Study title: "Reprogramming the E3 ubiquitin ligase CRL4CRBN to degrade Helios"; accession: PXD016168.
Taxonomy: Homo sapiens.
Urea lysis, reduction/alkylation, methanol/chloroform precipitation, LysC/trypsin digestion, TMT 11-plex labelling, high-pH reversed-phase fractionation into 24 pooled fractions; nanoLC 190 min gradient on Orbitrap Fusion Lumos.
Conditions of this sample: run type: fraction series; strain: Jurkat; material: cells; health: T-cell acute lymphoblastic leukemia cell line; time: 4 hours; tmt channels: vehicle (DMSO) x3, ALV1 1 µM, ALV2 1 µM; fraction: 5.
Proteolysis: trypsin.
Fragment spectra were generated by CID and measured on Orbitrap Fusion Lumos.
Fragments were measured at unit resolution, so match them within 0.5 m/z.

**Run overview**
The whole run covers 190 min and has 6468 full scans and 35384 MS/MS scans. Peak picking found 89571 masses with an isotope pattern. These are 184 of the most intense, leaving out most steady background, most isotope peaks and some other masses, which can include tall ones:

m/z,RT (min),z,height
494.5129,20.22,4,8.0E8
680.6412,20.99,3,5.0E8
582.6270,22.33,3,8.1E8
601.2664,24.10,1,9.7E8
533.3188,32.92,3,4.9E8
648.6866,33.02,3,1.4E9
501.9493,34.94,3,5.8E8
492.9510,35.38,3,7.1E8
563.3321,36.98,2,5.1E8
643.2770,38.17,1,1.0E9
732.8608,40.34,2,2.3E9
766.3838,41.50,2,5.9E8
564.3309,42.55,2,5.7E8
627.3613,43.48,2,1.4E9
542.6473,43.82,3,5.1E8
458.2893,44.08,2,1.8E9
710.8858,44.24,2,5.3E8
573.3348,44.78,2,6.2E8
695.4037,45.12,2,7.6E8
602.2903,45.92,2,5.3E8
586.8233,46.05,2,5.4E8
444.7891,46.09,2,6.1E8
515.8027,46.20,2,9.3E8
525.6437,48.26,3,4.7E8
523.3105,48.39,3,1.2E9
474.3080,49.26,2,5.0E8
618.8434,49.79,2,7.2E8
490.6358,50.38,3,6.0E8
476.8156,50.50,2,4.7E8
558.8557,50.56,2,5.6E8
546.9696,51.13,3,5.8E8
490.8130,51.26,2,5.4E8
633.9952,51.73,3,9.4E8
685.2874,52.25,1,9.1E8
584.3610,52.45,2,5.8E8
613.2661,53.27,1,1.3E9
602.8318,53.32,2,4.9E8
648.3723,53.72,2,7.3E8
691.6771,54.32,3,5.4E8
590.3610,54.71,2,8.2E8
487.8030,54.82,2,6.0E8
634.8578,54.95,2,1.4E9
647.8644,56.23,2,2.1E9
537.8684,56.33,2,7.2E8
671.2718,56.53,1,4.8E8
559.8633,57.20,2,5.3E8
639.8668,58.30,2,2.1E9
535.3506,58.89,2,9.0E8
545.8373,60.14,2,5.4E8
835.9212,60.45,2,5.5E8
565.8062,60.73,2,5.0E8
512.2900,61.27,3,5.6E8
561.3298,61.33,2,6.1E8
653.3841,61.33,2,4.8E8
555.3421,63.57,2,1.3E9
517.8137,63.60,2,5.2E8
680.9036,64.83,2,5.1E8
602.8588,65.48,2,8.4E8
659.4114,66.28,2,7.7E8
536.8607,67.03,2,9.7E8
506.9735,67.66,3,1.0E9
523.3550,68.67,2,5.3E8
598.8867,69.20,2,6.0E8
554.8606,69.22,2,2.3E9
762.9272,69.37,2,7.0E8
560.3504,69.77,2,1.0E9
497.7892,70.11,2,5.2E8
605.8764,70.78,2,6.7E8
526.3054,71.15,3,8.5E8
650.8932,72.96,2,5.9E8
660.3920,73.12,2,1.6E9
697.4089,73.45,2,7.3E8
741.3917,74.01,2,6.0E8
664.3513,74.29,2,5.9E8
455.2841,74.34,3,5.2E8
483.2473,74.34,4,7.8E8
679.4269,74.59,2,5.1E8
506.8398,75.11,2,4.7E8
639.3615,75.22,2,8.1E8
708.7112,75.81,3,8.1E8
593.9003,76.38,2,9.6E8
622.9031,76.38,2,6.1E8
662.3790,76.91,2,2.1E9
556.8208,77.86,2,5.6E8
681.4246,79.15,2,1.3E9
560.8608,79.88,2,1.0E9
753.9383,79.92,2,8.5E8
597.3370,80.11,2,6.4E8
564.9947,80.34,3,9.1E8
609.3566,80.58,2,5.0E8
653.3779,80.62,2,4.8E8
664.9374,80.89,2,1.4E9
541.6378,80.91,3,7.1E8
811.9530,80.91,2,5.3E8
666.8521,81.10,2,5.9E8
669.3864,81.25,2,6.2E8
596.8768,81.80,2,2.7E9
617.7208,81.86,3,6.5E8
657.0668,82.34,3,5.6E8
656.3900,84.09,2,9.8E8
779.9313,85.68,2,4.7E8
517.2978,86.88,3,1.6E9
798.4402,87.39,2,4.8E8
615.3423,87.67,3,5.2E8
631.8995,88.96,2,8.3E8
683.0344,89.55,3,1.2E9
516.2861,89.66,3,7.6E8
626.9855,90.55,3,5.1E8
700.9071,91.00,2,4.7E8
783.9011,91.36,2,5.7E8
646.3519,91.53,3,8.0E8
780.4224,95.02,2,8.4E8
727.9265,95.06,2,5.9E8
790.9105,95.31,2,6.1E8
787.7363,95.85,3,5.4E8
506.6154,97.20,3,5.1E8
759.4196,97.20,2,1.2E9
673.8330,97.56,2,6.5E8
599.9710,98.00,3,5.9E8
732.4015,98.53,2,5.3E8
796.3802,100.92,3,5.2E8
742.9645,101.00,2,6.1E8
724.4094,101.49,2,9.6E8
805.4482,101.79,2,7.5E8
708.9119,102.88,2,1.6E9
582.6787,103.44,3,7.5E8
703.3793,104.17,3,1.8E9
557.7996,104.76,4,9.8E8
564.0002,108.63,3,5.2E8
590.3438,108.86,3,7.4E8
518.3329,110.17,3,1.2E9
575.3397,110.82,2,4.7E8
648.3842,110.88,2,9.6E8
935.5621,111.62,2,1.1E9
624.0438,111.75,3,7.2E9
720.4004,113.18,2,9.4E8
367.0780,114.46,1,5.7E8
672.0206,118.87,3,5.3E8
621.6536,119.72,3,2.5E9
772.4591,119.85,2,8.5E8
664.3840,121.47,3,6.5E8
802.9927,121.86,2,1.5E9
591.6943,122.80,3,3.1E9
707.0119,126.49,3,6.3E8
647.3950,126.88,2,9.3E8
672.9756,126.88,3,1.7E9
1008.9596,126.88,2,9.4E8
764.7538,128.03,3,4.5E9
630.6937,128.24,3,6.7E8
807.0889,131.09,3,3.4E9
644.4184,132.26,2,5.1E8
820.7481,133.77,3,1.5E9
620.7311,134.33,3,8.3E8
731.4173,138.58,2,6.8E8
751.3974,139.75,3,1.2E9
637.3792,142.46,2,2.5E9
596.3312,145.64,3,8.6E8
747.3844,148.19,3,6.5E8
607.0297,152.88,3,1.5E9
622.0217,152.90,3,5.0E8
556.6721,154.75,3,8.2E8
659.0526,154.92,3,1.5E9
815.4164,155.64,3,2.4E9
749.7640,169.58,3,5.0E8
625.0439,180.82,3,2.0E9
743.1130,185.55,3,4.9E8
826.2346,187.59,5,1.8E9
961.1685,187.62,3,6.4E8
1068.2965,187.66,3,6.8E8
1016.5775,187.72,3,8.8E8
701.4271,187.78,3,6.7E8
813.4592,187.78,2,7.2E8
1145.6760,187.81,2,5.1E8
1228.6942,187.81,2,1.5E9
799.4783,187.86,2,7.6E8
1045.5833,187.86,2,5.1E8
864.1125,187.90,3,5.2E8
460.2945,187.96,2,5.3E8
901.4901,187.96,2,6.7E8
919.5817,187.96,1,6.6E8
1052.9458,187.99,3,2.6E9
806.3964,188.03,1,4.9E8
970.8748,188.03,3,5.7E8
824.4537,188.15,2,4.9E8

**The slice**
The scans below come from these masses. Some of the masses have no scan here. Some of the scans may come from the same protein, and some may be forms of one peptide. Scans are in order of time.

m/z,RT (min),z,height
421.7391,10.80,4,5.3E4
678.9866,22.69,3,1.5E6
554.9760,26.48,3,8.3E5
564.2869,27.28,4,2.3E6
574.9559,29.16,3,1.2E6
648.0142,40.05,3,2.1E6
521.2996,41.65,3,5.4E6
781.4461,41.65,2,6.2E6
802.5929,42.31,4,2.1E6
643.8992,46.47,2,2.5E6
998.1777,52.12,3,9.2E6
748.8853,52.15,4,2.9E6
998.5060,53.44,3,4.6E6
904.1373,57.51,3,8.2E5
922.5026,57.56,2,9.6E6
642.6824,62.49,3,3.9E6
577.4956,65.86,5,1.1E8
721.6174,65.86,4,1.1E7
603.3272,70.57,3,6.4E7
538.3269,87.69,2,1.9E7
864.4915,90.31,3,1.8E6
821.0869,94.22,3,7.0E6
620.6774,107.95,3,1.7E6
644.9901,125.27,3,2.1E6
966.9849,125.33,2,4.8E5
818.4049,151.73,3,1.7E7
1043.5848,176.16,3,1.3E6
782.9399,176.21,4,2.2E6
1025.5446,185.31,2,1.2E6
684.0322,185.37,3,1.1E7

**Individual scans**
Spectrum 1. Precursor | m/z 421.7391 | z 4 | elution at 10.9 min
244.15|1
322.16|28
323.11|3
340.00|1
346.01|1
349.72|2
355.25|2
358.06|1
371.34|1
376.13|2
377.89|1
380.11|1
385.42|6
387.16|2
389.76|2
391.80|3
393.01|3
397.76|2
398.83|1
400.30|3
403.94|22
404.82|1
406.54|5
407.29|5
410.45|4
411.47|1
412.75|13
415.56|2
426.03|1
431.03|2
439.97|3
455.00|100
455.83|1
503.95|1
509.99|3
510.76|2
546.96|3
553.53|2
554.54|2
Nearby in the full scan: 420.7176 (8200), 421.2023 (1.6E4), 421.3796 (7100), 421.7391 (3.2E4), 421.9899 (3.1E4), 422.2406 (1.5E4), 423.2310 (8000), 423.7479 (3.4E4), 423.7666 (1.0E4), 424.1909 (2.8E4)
Peptide matches: not identified

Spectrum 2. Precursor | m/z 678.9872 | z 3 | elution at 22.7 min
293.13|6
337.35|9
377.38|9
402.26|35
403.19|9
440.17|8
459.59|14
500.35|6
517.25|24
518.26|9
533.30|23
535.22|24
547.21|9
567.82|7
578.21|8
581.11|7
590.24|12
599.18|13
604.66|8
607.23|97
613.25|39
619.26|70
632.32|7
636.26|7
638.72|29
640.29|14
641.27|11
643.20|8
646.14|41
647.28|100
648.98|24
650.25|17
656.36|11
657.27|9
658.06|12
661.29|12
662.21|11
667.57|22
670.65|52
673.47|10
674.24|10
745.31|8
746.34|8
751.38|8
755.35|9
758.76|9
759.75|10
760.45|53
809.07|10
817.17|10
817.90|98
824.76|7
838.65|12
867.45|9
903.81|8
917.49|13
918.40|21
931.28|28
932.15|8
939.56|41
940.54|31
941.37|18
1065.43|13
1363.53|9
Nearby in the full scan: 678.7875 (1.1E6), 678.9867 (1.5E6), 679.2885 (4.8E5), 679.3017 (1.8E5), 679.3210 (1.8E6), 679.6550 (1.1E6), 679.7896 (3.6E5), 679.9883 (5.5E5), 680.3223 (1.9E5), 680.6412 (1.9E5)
Peptide matches:
* (+229.16)-GDDRPFVC(+57.02)NAPGC(+57.02)GQR - 98%
Explained peaks:
  337.35 b4++
  402.26 b2
  403.19 b2 M+1
  459.59 b6++
  517.25 b3
  518.26 b3 M+1
  646.14 b9++
  656.36 y6-H2O or b4-NH3
  674.24 y6
  745.31 y7
  758.76 b12++
  759.75 y13++
  838.65 b13++
  917.49 b6
  931.28 b15++

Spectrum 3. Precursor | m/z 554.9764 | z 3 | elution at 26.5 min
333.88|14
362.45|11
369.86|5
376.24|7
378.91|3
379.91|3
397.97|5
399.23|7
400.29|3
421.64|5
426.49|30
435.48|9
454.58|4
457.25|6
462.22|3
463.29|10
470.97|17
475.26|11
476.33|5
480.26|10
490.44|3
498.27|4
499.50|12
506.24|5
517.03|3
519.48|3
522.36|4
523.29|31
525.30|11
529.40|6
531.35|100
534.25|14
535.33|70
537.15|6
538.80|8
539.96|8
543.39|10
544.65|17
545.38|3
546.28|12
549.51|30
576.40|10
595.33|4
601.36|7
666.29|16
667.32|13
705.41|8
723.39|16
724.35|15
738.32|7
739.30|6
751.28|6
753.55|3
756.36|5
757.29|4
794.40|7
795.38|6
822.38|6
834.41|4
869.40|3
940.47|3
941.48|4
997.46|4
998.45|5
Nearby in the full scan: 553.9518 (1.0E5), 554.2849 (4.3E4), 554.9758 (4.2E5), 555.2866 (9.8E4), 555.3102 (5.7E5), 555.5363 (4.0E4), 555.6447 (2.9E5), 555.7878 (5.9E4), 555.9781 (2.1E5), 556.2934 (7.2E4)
Peptide matches:
* (+229.16)-SSAPPSLAGPAVSHR - 99%
Explained peaks:
  333.88 y6++
  362.45 y7++
  376.24 a2
  399.23 y3
  426.49 b7-H2O++
  435.48 b7++
  457.25 b3-H2O
  470.97 b8++
  475.26 b3
  480.26 y4-H2O
  498.27 y4
  499.50 b9++
  538.80 b10-H2O++
  546.28 y11++
  666.29 y6
  705.41 y7-H2O
  723.39 y7
  756.36 b6
  794.40 y8
  869.40 b7
  940.47 b8
  997.46 b9

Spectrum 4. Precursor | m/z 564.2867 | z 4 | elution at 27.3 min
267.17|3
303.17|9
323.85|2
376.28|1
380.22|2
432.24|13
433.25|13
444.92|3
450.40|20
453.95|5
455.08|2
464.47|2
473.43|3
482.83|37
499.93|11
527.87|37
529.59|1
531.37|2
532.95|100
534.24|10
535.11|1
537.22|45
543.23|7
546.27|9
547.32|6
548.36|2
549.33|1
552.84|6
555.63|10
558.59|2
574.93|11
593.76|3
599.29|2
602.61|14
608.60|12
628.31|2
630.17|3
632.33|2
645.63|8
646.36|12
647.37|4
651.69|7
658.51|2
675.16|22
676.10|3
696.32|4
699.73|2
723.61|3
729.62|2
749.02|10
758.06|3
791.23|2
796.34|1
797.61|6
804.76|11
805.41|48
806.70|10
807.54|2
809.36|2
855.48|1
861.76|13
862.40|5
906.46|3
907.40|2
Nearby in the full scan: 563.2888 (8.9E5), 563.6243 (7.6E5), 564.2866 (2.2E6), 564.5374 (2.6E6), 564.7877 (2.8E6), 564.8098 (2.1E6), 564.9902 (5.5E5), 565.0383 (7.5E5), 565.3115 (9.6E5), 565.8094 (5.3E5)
Peptide matches:
* (+229.16)-VGC(+57.02)PPGHREEPYLTEAGR - 99%
Explained peaks:
  267.17 y5++
  303.17 y3
  432.24 y4
  450.40 b10+++
  482.83 b11+++
  537.22 b12+++
  546.27 b3
  574.93 b13+++
  608.60 b14+++
  628.31 y6-H2O
  646.36 y6
  647.37 y6 M+1
  675.16 b10++ or b16+++
  749.02 y13-H2O++
  758.06 y13++
  804.76 b12++
  806.70 y14++
  861.76 b13++
  906.46 y8
  907.40 y8 M+1

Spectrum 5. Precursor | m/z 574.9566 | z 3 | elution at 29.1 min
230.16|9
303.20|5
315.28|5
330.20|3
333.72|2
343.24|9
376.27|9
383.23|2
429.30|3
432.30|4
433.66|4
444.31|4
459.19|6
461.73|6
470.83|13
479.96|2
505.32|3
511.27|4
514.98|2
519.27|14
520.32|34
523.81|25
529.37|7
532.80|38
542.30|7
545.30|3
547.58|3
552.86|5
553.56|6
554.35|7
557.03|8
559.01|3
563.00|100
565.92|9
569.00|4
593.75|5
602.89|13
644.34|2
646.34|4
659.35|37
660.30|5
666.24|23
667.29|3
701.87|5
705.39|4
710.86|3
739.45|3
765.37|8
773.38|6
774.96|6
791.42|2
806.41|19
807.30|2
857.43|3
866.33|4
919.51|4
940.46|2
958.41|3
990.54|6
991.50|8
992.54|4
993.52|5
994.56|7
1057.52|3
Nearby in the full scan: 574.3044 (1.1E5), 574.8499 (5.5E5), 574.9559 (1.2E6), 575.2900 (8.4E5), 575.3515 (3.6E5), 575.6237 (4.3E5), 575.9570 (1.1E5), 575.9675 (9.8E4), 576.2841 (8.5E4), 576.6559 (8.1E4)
Peptide matches:
* (+229.16)-NDLSPTTVM(+15.99)SEGAR - 99%
Explained peaks:
  230.16 b2++
  303.20 y3
  383.23 y7++
  432.30 y4
  433.66 y8++
  459.19 b2
  470.83 b7-H2O++
  519.27 y5
  520.32 b8-H2O++
  523.81 y10-H2O++
  529.37 b8++
  532.80 y10++
  554.35 b3-H2O
  602.89 b9++
  646.34 b10++
  659.35 b4
  660.30 b4 M+1
  666.24 y6
  667.29 y6 M+1
  710.86 b11++
  765.37 y7
  774.96 b13++
  857.43 b6
  866.33 y8
  940.46 b7-H2O
  958.41 b7
  1057.52 b8

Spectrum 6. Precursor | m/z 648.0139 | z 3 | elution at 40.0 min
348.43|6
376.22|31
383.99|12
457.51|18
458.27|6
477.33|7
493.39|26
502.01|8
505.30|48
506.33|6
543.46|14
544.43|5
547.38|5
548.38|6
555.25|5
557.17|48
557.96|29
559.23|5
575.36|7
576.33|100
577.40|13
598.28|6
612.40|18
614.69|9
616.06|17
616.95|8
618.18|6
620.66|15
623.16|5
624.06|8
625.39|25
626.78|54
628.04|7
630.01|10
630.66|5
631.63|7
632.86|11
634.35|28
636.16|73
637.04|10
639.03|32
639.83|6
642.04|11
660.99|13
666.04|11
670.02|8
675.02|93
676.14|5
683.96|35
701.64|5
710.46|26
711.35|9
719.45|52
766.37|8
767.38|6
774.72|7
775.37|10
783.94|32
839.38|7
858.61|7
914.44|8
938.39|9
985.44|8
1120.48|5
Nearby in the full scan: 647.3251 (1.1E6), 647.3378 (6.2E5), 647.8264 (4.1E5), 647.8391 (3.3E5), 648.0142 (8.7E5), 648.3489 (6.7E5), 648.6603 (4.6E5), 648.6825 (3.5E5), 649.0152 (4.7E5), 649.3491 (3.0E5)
Peptide matches:
* AHLM(+15.99)EIQVNGGTVAEK(+229.16) - 98%
Explained peaks:
  376.22 y1
  505.30 y2
  506.33 y2 M+1
  543.46 y9-H2O++
  555.25 b10++
  576.33 y3
  577.40 y3 M+1
  598.28 b5
  625.39 b12-H2O++
  634.35 b12++
  642.04 parent-H2O+++
  675.02 b13-H2O++ or y4
  683.96 b13++
  710.46 b14-H2O++
  719.45 b14++
  775.37 b15-NH3++ or b15-H2O++
  783.94 b15++
  839.38 b7
  938.39 b8

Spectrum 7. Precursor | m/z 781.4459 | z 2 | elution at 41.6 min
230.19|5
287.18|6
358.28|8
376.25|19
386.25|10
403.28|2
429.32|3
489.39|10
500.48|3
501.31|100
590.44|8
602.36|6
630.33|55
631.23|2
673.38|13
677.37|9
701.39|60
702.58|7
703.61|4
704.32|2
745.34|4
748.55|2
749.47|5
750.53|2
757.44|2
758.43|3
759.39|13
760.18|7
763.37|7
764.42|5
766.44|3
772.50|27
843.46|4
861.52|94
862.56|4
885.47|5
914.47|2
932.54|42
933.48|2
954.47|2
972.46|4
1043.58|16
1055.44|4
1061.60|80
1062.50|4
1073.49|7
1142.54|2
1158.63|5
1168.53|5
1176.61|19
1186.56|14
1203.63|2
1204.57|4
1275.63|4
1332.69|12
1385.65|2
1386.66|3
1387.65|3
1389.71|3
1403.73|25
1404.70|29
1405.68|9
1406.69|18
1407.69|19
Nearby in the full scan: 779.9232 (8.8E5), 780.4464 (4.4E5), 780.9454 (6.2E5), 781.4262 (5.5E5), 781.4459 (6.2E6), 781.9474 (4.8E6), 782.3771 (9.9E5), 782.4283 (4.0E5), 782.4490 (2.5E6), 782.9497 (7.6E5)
Peptide matches:
* (+229.16)-GVDEAPSSTLK(+229.16) - 99%
Explained peaks:
  287.18 b1
  358.28 a2 or y1-H2O
  376.25 y1
  386.25 b2
  489.39 y2
  501.31 b3
  590.44 y3
  602.36 a4
  630.33 b4
  631.23 b4 M+1
  673.38 a5
  677.37 y4
  701.39 b5
  702.58 b5 M+1
  772.50 parent-H2O++
  843.46 y6-H2O
  861.52 y6
  862.56 y6 M+1
  885.47 b7
  914.47 y7-H2O
  932.54 y7
  933.48 y7 M+1
  954.47 b8-H2O
  972.46 b8
  1043.58 y8-H2O
  1055.44 b9-H2O
  1061.60 y8
  1062.50 y8 M+1
  1073.49 b9
  1168.53 b10-H2O
  1176.61 y9
  1186.56 b10
  1275.63 y10

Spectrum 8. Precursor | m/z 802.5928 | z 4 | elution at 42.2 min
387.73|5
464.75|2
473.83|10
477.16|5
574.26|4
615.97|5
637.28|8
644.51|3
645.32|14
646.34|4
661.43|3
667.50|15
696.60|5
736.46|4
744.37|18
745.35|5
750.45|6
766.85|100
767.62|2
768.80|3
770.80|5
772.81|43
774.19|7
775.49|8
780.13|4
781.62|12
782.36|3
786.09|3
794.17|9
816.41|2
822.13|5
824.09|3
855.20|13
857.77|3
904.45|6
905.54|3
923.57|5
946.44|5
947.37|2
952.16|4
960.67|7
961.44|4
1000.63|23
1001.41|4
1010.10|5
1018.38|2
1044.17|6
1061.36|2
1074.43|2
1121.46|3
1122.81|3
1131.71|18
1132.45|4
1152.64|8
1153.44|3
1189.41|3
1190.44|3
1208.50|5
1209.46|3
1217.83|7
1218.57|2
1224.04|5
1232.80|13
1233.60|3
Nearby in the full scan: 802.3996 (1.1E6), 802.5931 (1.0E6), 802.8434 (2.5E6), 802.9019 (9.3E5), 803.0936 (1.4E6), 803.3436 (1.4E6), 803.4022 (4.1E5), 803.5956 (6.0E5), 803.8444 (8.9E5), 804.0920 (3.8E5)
Peptide matches:
* (+229.16)-TENAVC(+57.02)GC(+57.02)SPGHFC(+57.02)IVQDGDHC(+57.02)AAC(+57.02)R - 99%
Explained peaks:
  473.83 y8++
  477.16 y4
  574.26 b3
  637.28 y5
  645.32 b4
  646.34 b4 M+1
  667.50 y17+++
  744.37 b5
  745.35 b5 M+1
  772.81 y13-H2O++ or y13-NH3++
  781.62 y13++
  855.20 y22+++ or y14++
  904.45 b6
  905.54 b6 M+1
  946.44 y8
  947.37 y8 M+1
  1000.63 y17++
  1010.10 b16++
  1061.36 y9
  1121.46 b8
  1131.71 b18++
  1189.41 y10
  1208.50 b9
  1209.46 b9 M+1
  1232.80 y21++

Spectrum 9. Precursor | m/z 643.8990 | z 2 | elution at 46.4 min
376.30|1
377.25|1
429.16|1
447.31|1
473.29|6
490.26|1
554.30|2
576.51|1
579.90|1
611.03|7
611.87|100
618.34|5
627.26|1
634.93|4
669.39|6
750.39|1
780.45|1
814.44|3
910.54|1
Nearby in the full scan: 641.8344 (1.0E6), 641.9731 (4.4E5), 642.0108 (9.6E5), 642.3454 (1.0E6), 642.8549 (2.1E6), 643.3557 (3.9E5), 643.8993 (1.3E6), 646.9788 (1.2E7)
Peptide matches:
* (+229.16)-M(+15.99)LQPVPK(+229.16) - 99%
Explained peaks:
  376.30 y1
  473.29 y2
  554.30 y3-H2O
  618.34 b3
  634.93 parent-H2O++
  669.39 y4
  814.44 b5

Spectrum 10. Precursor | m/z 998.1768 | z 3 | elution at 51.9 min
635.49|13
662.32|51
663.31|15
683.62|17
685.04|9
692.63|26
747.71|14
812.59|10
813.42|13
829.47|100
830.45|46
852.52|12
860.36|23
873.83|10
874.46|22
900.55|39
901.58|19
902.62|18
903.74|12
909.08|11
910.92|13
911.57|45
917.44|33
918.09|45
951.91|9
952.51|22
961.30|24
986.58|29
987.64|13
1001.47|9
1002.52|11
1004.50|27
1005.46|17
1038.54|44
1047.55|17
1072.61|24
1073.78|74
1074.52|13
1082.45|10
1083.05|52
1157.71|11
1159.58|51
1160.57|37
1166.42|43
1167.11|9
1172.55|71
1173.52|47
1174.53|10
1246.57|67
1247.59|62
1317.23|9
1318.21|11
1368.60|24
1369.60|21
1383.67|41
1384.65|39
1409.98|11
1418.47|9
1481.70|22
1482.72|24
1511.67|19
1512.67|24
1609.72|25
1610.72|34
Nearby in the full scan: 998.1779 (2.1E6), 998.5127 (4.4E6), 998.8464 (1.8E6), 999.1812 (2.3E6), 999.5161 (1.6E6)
Peptide matches:
* (+229.16)-ESSEPTGSPAPVIQHSSATAPSNGLSVR - 99%
Explained peaks:
  662.32 b4
  663.31 b4 M+1
  692.63 y14++
  813.42 y16++
  829.47 y8
  830.45 y8 M+1
  860.36 b6
  873.83 b15++
  900.55 y9
  901.58 y9 M+1
  910.92 y18++
  917.44 b7 or b16++
  961.30 b17++
  1001.47 y10
  1004.50 b8
  1005.46 b8 M+1
  1038.54 y21++
  1072.61 y11
  1082.45 b20++
  1159.58 y12
  1160.57 y12 M+1
  1166.42 y24++
  1172.55 b10
  1173.52 b10 M+1
  1246.57 y13
  1247.59 y13 M+1
  1368.60 b12
  1369.60 b12 M+1
  1383.67 y14
  1384.65 y14 M+1
  1409.98 b27++
  1481.70 b13
  1482.72 b13 M+1
  1511.67 y15
  1609.72 b14

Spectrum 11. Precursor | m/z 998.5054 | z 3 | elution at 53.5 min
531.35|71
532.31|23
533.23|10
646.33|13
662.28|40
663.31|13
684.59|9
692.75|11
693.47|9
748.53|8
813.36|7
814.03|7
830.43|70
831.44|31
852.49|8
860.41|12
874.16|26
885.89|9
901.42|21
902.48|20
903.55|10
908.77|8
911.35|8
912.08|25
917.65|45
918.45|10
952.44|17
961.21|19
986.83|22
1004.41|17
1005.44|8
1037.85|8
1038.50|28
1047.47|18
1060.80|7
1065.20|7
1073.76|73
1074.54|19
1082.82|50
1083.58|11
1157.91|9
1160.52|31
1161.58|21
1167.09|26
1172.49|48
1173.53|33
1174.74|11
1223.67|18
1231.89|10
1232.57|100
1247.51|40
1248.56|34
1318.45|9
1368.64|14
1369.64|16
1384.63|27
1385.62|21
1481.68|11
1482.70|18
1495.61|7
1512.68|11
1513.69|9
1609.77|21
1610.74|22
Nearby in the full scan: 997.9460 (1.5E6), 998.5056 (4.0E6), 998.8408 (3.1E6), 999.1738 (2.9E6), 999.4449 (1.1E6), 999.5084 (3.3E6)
Compared with scan 10, this peptide measures about 0.99 Da heavier. The peaks in common include that scan's b12, b13, b14, b15++, b17++, b20++, y14++ and y18++.
Peptide matches:
* (+229.16)-ESSEPTGSPAPVIQHSSATAPSN(+0.98)GLSVR - 95%
Explained peaks:
  531.35 y5
  532.31 y5 M+1
  646.33 y6
  662.28 b4
  663.31 b4 M+1
  692.75 y14++
  830.43 y8
  831.44 y8 M+1
  860.41 b6
  874.16 b15++
  901.42 y9
  911.35 y18++
  917.65 b16++
  952.44 b17-NH3++ or b17-H2O++
  961.21 b17++
  1004.41 b8
  1005.44 b8 M+1
  1047.47 b19++
  1082.82 b20++
  1160.52 y12
  1161.58 y12 M+1
  1167.09 y24++
  1172.49 b10
  1173.53 b10 M+1
  1232.57 b23++
  1247.51 y13
  1248.56 y13 M+1
  1318.45 y27++
  1368.64 b12
  1384.63 y14
  1385.62 y14 M+1
  1481.68 b13
  1495.61 y15-NH3
  1512.68 y15
  1513.69 y15 M+1
  1609.77 b14
  1610.74 b14 M+1

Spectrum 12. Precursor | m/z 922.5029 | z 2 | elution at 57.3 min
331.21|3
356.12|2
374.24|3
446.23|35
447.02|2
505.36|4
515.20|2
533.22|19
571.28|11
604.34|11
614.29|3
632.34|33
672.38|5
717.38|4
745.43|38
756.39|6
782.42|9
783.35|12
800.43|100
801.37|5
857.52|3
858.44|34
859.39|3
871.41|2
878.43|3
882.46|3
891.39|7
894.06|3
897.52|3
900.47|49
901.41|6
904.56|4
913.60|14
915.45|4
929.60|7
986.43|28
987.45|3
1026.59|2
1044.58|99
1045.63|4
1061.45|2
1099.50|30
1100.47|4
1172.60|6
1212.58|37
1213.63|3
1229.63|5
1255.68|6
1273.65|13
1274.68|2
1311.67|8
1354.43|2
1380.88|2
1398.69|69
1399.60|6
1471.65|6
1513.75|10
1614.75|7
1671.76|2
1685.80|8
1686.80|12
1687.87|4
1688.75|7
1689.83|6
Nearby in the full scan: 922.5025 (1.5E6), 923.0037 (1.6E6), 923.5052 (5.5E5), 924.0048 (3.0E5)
Peptide matches:
* (+229.16)-TDSVIIADQTPTPTR - 99%
Explained peaks:
  331.21 b1
  356.12 y3-NH3
  446.23 b2
  505.36 a3
  515.20 b3-H2O
  533.22 b3
  571.28 y5
  604.34 a4
  614.29 b4-H2O
  632.34 b4
  672.38 y6
  717.38 a5
  745.43 b5
  782.42 y7-H2O
  783.35 y7-NH3
  800.43 y7
  801.37 y7 M+1
  858.44 b6
  859.39 b6 M+1
  897.52 y8-H2O
  913.60 parent-H2O++
  915.45 y8
  929.60 b7
  986.43 y9
  987.45 y9 M+1
  1026.59 b8-H2O
  1044.58 b8
  1045.63 b8 M+1
  1099.50 y10
  1100.47 y10 M+1
  1172.60 b9
  1212.58 y11
  1213.63 y11 M+1
  1255.68 b10-H2O
  1273.65 b10
  1274.68 b10 M+1
  1311.67 y12
  1398.69 y13
  1399.60 y13 M+1
  1471.65 b12
  1513.75 y14

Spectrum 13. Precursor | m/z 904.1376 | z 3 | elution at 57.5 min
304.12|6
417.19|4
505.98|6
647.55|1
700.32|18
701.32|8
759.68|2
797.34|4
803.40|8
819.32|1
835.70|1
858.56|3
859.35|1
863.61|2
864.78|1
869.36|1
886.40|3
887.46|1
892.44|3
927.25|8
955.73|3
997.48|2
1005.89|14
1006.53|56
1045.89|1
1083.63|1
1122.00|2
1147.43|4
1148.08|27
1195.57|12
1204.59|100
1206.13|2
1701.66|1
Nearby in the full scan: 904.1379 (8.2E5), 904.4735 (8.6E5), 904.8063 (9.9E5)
Peptide matches:
* (+229.16)-APAPSK(+229.16)PGESQESQGTPGELPST - 90%
Explained peaks:
  304.12 y3
  417.19 y4
  505.98 b6++
  700.32 y7
  701.32 y7 M+1
  858.56 y9
  927.25 b14++
  955.73 b15++
  1006.53 b16++
  1148.08 b19++ or y21-H2O++
  1195.57 b20-NH3++ or b20-H2O++
  1204.59 b20++

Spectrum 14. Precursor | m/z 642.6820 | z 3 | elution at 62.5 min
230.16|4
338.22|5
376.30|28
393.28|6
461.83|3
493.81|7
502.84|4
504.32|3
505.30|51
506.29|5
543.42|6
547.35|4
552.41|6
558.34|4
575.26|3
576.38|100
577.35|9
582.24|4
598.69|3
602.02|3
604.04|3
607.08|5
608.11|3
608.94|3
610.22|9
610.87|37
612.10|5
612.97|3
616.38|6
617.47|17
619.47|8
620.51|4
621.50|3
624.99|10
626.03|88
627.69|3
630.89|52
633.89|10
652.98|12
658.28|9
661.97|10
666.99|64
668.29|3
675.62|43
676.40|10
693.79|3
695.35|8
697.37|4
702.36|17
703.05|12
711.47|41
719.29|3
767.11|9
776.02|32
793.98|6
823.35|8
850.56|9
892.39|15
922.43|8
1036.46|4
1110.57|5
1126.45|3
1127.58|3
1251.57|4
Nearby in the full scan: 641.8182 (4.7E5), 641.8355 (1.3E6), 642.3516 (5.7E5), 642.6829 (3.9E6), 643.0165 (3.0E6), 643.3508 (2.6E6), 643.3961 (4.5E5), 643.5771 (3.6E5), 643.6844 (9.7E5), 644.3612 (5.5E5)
Against scan 6, this peptide measures about 16.00 Da lighter. Recurring here: scan 6's y1, y2 and y3. Moved by the same mass, divided by the ion's charge: that scan's b5 to 582.24, b7 to 823.35, b8 to 922.43, b10++ to 547.35, b12++ to 626.03.
Peptide matches:
* AHLMEIQVNGGTVAEK(+229.16) - 99%
Explained peaks:
  338.22 y4++
  376.30 y1
  461.83 b8++
  493.81 y8-H2O++
  502.84 y8++
  505.30 y2
  506.29 y2 M+1
  547.35 b10++
  552.41 y9++
  558.34 y3-H2O
  576.38 y3
  577.35 y3 M+1
  582.24 b5
  616.38 y10++
  617.47 b12-H2O++
  626.03 b12++
  666.99 b13-H2O++
  675.62 y4 or b13++
  695.35 b6
  702.36 b14-H2O++
  711.47 b14++
  767.11 b15-H2O++
  776.02 b15++
  823.35 b7
  850.56 y14-H2O++
  922.43 b8
  1036.46 b9
  1251.57 b12

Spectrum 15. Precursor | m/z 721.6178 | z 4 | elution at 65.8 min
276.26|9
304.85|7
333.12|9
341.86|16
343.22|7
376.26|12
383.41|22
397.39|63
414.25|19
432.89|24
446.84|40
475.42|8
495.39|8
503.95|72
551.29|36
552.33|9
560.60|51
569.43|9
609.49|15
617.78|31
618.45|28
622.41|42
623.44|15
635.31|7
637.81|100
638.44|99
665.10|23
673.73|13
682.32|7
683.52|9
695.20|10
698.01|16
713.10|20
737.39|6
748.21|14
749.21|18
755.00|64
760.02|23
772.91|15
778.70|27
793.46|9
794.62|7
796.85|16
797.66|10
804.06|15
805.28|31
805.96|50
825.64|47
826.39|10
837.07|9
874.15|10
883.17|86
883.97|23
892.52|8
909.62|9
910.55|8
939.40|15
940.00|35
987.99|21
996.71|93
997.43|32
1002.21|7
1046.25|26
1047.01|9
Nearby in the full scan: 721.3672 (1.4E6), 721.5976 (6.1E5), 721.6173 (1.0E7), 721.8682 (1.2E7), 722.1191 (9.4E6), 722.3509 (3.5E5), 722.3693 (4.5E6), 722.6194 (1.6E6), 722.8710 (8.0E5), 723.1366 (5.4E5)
Peptide matches:
* (+229.16)-LAHGGQVNLDMEDHRDEDFVK(+229.16) - 99%
Explained peaks:
  276.26 b3++
  304.85 b4++
  333.12 b5++
  343.22 b1
  376.26 y1
  397.39 b6++
  414.25 b2
  446.84 b7++
  475.42 y2
  503.95 b8++
  551.29 b3
  552.33 b3 M+1
  560.60 b9++
  569.43 y7++
  617.78 b10++
  622.41 y3
  623.44 y3 M+1
  635.31 b15+++
  637.81 y8++
  683.52 b11++
  737.39 y4
  748.21 b12++
  755.00 b18+++
  760.02 y10++
  793.46 b6
  805.28 b13++
  825.64 y11++
  874.15 b14++ or y12-H2O++
  883.17 y12++
  892.52 b7
  939.40 y13++
  996.71 y14++
  1046.25 y15++

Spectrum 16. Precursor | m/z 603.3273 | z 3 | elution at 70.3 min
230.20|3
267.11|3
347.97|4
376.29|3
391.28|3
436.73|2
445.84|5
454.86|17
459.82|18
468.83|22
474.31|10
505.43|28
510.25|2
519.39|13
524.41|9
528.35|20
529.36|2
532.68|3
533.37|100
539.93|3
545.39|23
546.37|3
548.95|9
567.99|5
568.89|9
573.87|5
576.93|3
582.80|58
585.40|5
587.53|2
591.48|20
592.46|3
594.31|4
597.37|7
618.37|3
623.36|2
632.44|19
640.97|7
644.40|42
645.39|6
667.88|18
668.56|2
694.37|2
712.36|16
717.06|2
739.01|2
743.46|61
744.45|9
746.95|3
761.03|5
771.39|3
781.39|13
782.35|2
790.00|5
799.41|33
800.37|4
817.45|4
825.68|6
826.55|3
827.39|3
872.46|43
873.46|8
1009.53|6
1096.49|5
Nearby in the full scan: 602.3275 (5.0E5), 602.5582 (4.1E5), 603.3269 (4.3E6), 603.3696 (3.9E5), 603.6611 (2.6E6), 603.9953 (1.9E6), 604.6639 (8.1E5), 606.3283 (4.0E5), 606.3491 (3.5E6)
Peptide matches:
* (+229.16)-PSNPSSHEVVAWIR - 99%
Explained peaks:
  436.73 y7++
  459.82 b7-H2O++ or y12-H2O+++
  468.83 b7++
  474.31 y3
  505.43 y8++
  510.25 b3-H2O
  524.41 b8-H2O++
  528.35 b3
  529.36 b3 M+1
  533.37 b8++
  545.39 y4
  546.37 y4 M+1
  548.95 y9++
  582.80 b9++
  632.44 b10++
  640.97 y11++
  644.40 y5
  645.39 y5 M+1
  667.88 b11++
  694.37 b5-H2O
  712.36 b5
  743.46 y6
  744.45 y6 M+1
  761.03 b12++
  771.39 a6
  781.39 b6-H2O
  799.41 b6
  800.37 b6 M+1
  817.45 b13++
  872.46 y7
  873.46 y7 M+1
  1009.53 y8

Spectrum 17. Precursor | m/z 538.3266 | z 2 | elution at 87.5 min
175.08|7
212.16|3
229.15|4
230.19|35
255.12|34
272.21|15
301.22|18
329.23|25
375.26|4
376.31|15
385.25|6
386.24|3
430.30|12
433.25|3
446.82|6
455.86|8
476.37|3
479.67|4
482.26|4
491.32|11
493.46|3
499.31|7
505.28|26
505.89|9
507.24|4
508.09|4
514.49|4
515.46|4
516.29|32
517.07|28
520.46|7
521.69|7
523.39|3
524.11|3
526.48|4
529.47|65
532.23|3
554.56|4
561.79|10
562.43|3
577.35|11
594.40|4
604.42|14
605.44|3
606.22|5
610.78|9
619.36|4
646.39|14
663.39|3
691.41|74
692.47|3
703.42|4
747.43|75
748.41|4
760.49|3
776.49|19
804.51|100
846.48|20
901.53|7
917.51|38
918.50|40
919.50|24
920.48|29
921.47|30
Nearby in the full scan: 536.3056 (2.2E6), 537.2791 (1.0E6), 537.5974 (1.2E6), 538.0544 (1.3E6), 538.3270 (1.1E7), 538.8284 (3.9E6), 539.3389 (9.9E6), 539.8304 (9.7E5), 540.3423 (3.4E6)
Peptide matches:
* (+229.16)-VTFNIPR - 99%
Explained peaks:
  175.08 y1
  255.12 y2-NH3
  272.21 y2
  301.22 a1
  329.23 b1
  385.25 y3
  430.30 b2
  482.26 y4-NH3
  499.31 y4
  529.47 parent-H2O++
  577.35 b3
  646.39 y5
  663.39 a4
  691.41 b4
  692.47 b4 M+1
  747.43 y6
  748.41 y6 M+1
  776.49 a5
  804.51 b5
  901.53 b6

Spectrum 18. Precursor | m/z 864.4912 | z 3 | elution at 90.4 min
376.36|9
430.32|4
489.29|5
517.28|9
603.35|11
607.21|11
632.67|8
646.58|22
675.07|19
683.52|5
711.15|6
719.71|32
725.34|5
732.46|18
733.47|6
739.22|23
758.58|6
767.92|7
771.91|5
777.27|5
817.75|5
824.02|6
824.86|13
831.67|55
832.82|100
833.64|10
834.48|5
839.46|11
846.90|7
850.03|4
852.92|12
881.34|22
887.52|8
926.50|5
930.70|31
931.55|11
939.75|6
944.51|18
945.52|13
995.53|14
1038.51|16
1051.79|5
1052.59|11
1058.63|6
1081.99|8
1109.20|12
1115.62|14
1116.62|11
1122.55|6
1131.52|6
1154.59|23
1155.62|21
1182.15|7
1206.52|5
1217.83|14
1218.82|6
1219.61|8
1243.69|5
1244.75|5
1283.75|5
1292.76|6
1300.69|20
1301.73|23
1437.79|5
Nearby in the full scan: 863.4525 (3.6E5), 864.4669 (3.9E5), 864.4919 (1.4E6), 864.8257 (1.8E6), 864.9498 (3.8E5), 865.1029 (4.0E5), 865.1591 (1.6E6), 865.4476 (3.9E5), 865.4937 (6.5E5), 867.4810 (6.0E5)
Peptide matches:
* (+229.16)-TVSPGSVSPIHGQGQVVENLK(+229.16) - 99%
Explained peaks:
  376.36 y1
  430.32 b2
  517.28 b3
  603.35 y3
  646.58 b11++
  675.07 b12++
  719.71 y11++
  732.46 y4
  733.47 y4 M+1
  739.22 b13++
  824.86 y13++
  831.67 b15++
  839.46 b7-H2O
  881.34 b16++
  926.50 b8-H2O
  930.70 b17++ or y6
  944.51 b8
  945.52 b8 M+1
  995.53 b18++
  1038.51 y18++
  1058.63 y7
  1081.99 y19++
  1115.62 y8
  1116.62 y8 M+1
  1154.59 b10
  1155.62 b10 M+1
  1243.69 y9
  1244.75 y9 M+1
  1283.75 y10-NH3
  1300.69 y10
  1437.79 y11

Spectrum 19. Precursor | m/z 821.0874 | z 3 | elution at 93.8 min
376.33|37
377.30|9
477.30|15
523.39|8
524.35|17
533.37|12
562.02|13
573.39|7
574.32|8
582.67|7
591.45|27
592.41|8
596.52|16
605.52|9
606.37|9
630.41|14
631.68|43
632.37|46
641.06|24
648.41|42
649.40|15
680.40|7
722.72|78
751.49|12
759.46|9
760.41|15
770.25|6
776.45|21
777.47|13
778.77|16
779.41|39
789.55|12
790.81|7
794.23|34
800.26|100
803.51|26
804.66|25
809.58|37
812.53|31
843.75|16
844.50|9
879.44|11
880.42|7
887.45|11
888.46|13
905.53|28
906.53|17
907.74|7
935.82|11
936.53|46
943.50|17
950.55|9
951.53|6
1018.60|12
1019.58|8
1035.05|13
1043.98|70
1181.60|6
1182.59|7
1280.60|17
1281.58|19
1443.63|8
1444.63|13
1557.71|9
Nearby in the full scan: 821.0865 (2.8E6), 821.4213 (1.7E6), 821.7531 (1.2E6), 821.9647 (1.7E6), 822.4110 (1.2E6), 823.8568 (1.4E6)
Peptide matches:
* (+229.16)-M(+15.99)GVFAQADGSAYIEQGNTK(+229.16) - 99%
Explained peaks:
  376.33 y1
  477.30 y2
  533.37 b3
  562.02 b9++
  573.39 y3-H2O
  574.32 y3-NH3
  591.45 y3
  592.41 y3 M+1
  596.52 b10-H2O++
  605.52 b10++
  630.41 y4-H2O
  641.06 b11++
  648.41 y4
  649.40 y4 M+1
  680.40 b4
  722.72 b12++
  751.49 b5
  759.46 y5-NH3
  776.45 y5
  777.47 y5 M+1
  778.77 b13++
  843.75 b14++
  879.44 b6
  880.42 b6 M+1
  887.45 y6-H2O
  888.46 y6-NH3
  905.53 y6
  906.53 y6 M+1
  950.55 b7
  951.53 b7 M+1
  1018.60 y7
  1019.58 y7 M+1
  1043.98 b18++
  1181.60 y8
  1280.60 b11
  1443.63 b12

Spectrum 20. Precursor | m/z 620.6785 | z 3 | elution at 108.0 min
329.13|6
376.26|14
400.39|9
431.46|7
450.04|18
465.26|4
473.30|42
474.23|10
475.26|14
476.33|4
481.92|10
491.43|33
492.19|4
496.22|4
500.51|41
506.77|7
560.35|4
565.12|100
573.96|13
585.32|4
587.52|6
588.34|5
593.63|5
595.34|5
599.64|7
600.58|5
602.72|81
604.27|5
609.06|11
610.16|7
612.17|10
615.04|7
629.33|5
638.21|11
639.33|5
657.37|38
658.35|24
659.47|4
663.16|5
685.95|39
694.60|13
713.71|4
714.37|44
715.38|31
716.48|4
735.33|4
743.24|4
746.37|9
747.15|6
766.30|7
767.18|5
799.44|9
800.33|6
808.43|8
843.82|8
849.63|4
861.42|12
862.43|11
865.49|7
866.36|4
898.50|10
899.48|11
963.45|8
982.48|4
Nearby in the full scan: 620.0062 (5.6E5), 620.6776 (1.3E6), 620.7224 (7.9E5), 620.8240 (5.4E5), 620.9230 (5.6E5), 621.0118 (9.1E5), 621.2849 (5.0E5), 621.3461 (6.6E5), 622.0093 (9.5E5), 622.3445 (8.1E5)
Peptide matches:
* (+229.16)-AQLDAAVTFGPSQVAR - 99%
Explained peaks:
  400.39 b6++
  473.30 y4
  474.23 y4 M+1
  481.92 y9++
  491.43 b8-H2O++
  500.51 b8++
  560.35 y5
  573.96 b9++
  602.72 y12++ or b10++
  657.37 y6 or b4
  694.60 b12++
  714.37 y7
  799.44 b6
  800.33 b6 M+1
  808.43 b14++
  843.82 b15++
  861.42 y8
  898.50 b7

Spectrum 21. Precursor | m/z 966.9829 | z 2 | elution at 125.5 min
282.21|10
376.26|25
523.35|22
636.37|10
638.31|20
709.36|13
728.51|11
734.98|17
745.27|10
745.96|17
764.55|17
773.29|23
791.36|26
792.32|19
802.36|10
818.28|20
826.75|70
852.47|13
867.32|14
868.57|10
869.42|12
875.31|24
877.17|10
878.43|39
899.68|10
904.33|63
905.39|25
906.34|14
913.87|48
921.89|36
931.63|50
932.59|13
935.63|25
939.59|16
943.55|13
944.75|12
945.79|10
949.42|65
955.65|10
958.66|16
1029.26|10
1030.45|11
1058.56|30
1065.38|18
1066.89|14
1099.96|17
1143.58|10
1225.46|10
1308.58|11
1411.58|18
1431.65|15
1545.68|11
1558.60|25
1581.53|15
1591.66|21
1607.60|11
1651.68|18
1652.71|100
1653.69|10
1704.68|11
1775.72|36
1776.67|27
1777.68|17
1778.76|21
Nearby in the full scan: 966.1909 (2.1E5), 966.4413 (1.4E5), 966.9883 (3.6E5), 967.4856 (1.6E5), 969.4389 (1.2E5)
Peptide matches:
* (+229.16)-LC(+57.02)C(+57.02)QLC(+57.02)C(+57.02)SVFK(+229.16) - 90%
Explained peaks:
  376.26 y1
  523.35 y2
  709.36 y4
  773.29 b4-H2O
  791.36 b4
  852.47 y5-NH3
  869.42 y5
  904.33 b5
  905.39 b5 M+1
  1029.26 y6

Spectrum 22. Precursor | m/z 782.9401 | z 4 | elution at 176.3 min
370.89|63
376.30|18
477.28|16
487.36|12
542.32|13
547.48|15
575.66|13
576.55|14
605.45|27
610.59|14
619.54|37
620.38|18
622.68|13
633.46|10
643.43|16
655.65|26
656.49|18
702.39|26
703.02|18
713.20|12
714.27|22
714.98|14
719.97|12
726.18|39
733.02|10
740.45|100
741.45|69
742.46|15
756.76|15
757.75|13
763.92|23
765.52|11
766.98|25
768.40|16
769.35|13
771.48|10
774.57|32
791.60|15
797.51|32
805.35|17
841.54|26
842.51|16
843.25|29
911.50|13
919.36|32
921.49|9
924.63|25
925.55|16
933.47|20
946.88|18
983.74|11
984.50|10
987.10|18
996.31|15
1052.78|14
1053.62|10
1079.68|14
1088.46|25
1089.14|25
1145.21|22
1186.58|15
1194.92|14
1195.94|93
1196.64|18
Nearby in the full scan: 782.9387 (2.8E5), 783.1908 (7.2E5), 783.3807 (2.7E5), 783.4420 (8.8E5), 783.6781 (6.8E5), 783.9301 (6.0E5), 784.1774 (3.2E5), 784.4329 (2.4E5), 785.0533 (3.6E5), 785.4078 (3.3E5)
Peptide matches:
* (+229.16)-HIELGVTGGGSPENGDGALLAITPPAVK(+229.16) - 90%
Explained peaks:
  370.89 y5++
  376.30 y1
  547.48 b9++
  619.54 b11++
  643.43 y4
  740.45 y5
  841.54 y6
  842.51 y6 M+1
  946.88 y17++
  996.31 b19++
  1052.78 b20++
  1088.46 b21++

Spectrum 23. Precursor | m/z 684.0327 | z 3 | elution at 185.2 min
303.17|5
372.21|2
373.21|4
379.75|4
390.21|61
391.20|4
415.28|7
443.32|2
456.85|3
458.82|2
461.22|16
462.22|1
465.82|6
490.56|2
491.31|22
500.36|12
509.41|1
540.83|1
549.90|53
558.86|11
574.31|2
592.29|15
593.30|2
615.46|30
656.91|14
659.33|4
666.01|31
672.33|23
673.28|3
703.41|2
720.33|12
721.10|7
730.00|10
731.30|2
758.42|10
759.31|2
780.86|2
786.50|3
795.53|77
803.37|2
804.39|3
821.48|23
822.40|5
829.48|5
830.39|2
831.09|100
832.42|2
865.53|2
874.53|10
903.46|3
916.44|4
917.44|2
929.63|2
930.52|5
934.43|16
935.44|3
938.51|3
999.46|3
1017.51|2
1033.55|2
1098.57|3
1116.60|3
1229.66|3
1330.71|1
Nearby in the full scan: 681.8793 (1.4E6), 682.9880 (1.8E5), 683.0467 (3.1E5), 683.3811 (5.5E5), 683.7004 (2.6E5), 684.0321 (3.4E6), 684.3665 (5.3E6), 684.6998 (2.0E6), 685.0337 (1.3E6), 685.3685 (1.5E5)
Peptide matches:
* (+229.16)-SAAEAVATSVLTQMASQR - 99%
Explained peaks:
  303.17 y2
  372.21 y3-H2O
  373.21 y3-NH3
  390.21 y3
  391.20 y3 M+1
  443.32 y4-H2O
  461.22 y4
  462.22 y4 M+1
  500.36 b9-H2O++
  549.90 b10-H2O++
  558.86 b10++
  592.29 y5
  593.30 y5 M+1
  615.46 b11++
  656.91 b12-H2O++
  659.33 b5
  666.01 b12++
  720.33 y6
  730.00 b13++
  758.42 b6
  759.31 b6 M+1
  786.50 b14-H2O++
  795.53 b14++
  804.39 y7-NH3
  821.48 y7
  822.40 y7 M+1
  829.48 b7
  830.39 b7 M+1
  831.09 b15++
  874.53 b16++
  916.44 y8-H2O
  929.63 b17-H2O++
  930.52 b8
  934.43 y8
  935.44 y8 M+1
  938.51 b17++
  999.46 b9-H2O
  1017.51 b9
  1033.55 y9
  1098.57 b10-H2O
  1116.60 b10
  1229.66 b11
  1330.71 b12

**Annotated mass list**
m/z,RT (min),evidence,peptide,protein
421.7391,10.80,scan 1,unlabelled,-
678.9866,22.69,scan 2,(+229.16)-GDDRPFVC(+57.02)NAPGC(+57.02)GQR,ATF7
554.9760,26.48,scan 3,(+229.16)-SSAPPSLAGPAVSHR,SRCAP
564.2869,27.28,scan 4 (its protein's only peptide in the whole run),(+229.16)-VGC(+57.02)PPGHREEPYLTEAGR,TUBGCP6 (rests on one peptide)
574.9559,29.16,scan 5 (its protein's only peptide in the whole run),(+229.16)-NDLSPTTVM(+15.99)SEGAR,BLVRB (rests on one peptide)
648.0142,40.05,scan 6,AHLM(+15.99)EIQVNGGTVAEK(+229.16),RPL3
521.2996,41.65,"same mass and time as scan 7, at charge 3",(+229.16)-GVDEAPSSTLK(+229.16),SRCAP
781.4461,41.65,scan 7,(+229.16)-GVDEAPSSTLK(+229.16),SRCAP
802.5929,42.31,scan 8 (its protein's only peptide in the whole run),(+229.16)-TENAVC(+57.02)GC(+57.02)SPGHFC(+57.02)IVQDGDHC(+57.02)AAC(+57.02)R,TNFRSF14 (rests on one peptide)
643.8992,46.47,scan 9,(+229.16)-M(+15.99)LQPVPK(+229.16),SRCAP
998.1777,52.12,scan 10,(+229.16)-ESSEPTGSPAPVIQHSSATAPSNGLSVR,ATF7
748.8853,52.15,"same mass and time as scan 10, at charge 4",(+229.16)-ESSEPTGSPAPVIQHSSATAPSNGLSVR,ATF7
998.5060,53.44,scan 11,(+229.16)-ESSEPTGSPAPVIQHSSATAPSN(+0.98)GLSVR,ATF7
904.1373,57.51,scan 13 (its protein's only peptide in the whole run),(+229.16)-APAPSK(+229.16)PGESQESQGTPGELPST,GPR157 (rests on one peptide)
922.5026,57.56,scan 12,(+229.16)-TDSVIIADQTPTPTR,ATF7
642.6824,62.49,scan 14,AHLMEIQVNGGTVAEK(+229.16),RPL3
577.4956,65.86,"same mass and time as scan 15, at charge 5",(+229.16)-LAHGGQVNLDMEDHRDEDFVK(+229.16),NSFL1C
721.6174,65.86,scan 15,(+229.16)-LAHGGQVNLDMEDHRDEDFVK(+229.16),NSFL1C
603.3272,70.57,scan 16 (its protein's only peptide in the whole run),(+229.16)-PSNPSSHEVVAWIR,DKC1 (rests on one peptide)
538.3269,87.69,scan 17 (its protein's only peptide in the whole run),(+229.16)-VTFNIPR,NCOA6 (rests on one peptide)
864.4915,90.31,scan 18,(+229.16)-TVSPGSVSPIHGQGQVVENLK(+229.16),ITSN2
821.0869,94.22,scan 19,(+229.16)-M(+15.99)GVFAQADGSAYIEQGNTK(+229.16),EXOSC4
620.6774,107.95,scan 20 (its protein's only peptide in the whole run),(+229.16)-AQLDAAVTFGPSQVAR,ARSA (rests on one peptide)
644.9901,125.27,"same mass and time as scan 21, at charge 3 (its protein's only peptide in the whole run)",(+229.16)-LC(+57.02)C(+57.02)QLC(+57.02)C(+57.02)SVFK(+229.16),TRAF7 (rests on one peptide)
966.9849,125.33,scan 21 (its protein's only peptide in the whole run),(+229.16)-LC(+57.02)C(+57.02)QLC(+57.02)C(+57.02)SVFK(+229.16),TRAF7 (rests on one peptide)
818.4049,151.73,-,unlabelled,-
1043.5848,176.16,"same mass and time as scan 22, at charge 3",(+229.16)-HIELGVTGGGSPENGDGALLAITPPAVK(+229.16),SRCAP
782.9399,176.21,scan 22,(+229.16)-HIELGVTGGGSPENGDGALLAITPPAVK(+229.16),SRCAP
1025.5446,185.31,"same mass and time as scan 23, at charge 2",(+229.16)-SAAEAVATSVLTQMASQR,ATF7
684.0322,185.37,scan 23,(+229.16)-SAAEAVATSVLTQMASQR,ATF7

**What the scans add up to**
- Scans 2, 10, 11, 12 and 23: 4 peptides of Cyclic AMP-dependent transcription factor ATF-7 (ATF7, P17544). These scans cover residues 2-17, 42-56 and 416-461 of its 483 residues.
- Scans 3, 7, 9 and 22: 4 peptides of Helicase SRCAP (SRCAP, Q6ZRS2). These scans cover residues 997-1003, 2830-2857, 2876-2886 and 3210-3224 of its 3230 residues.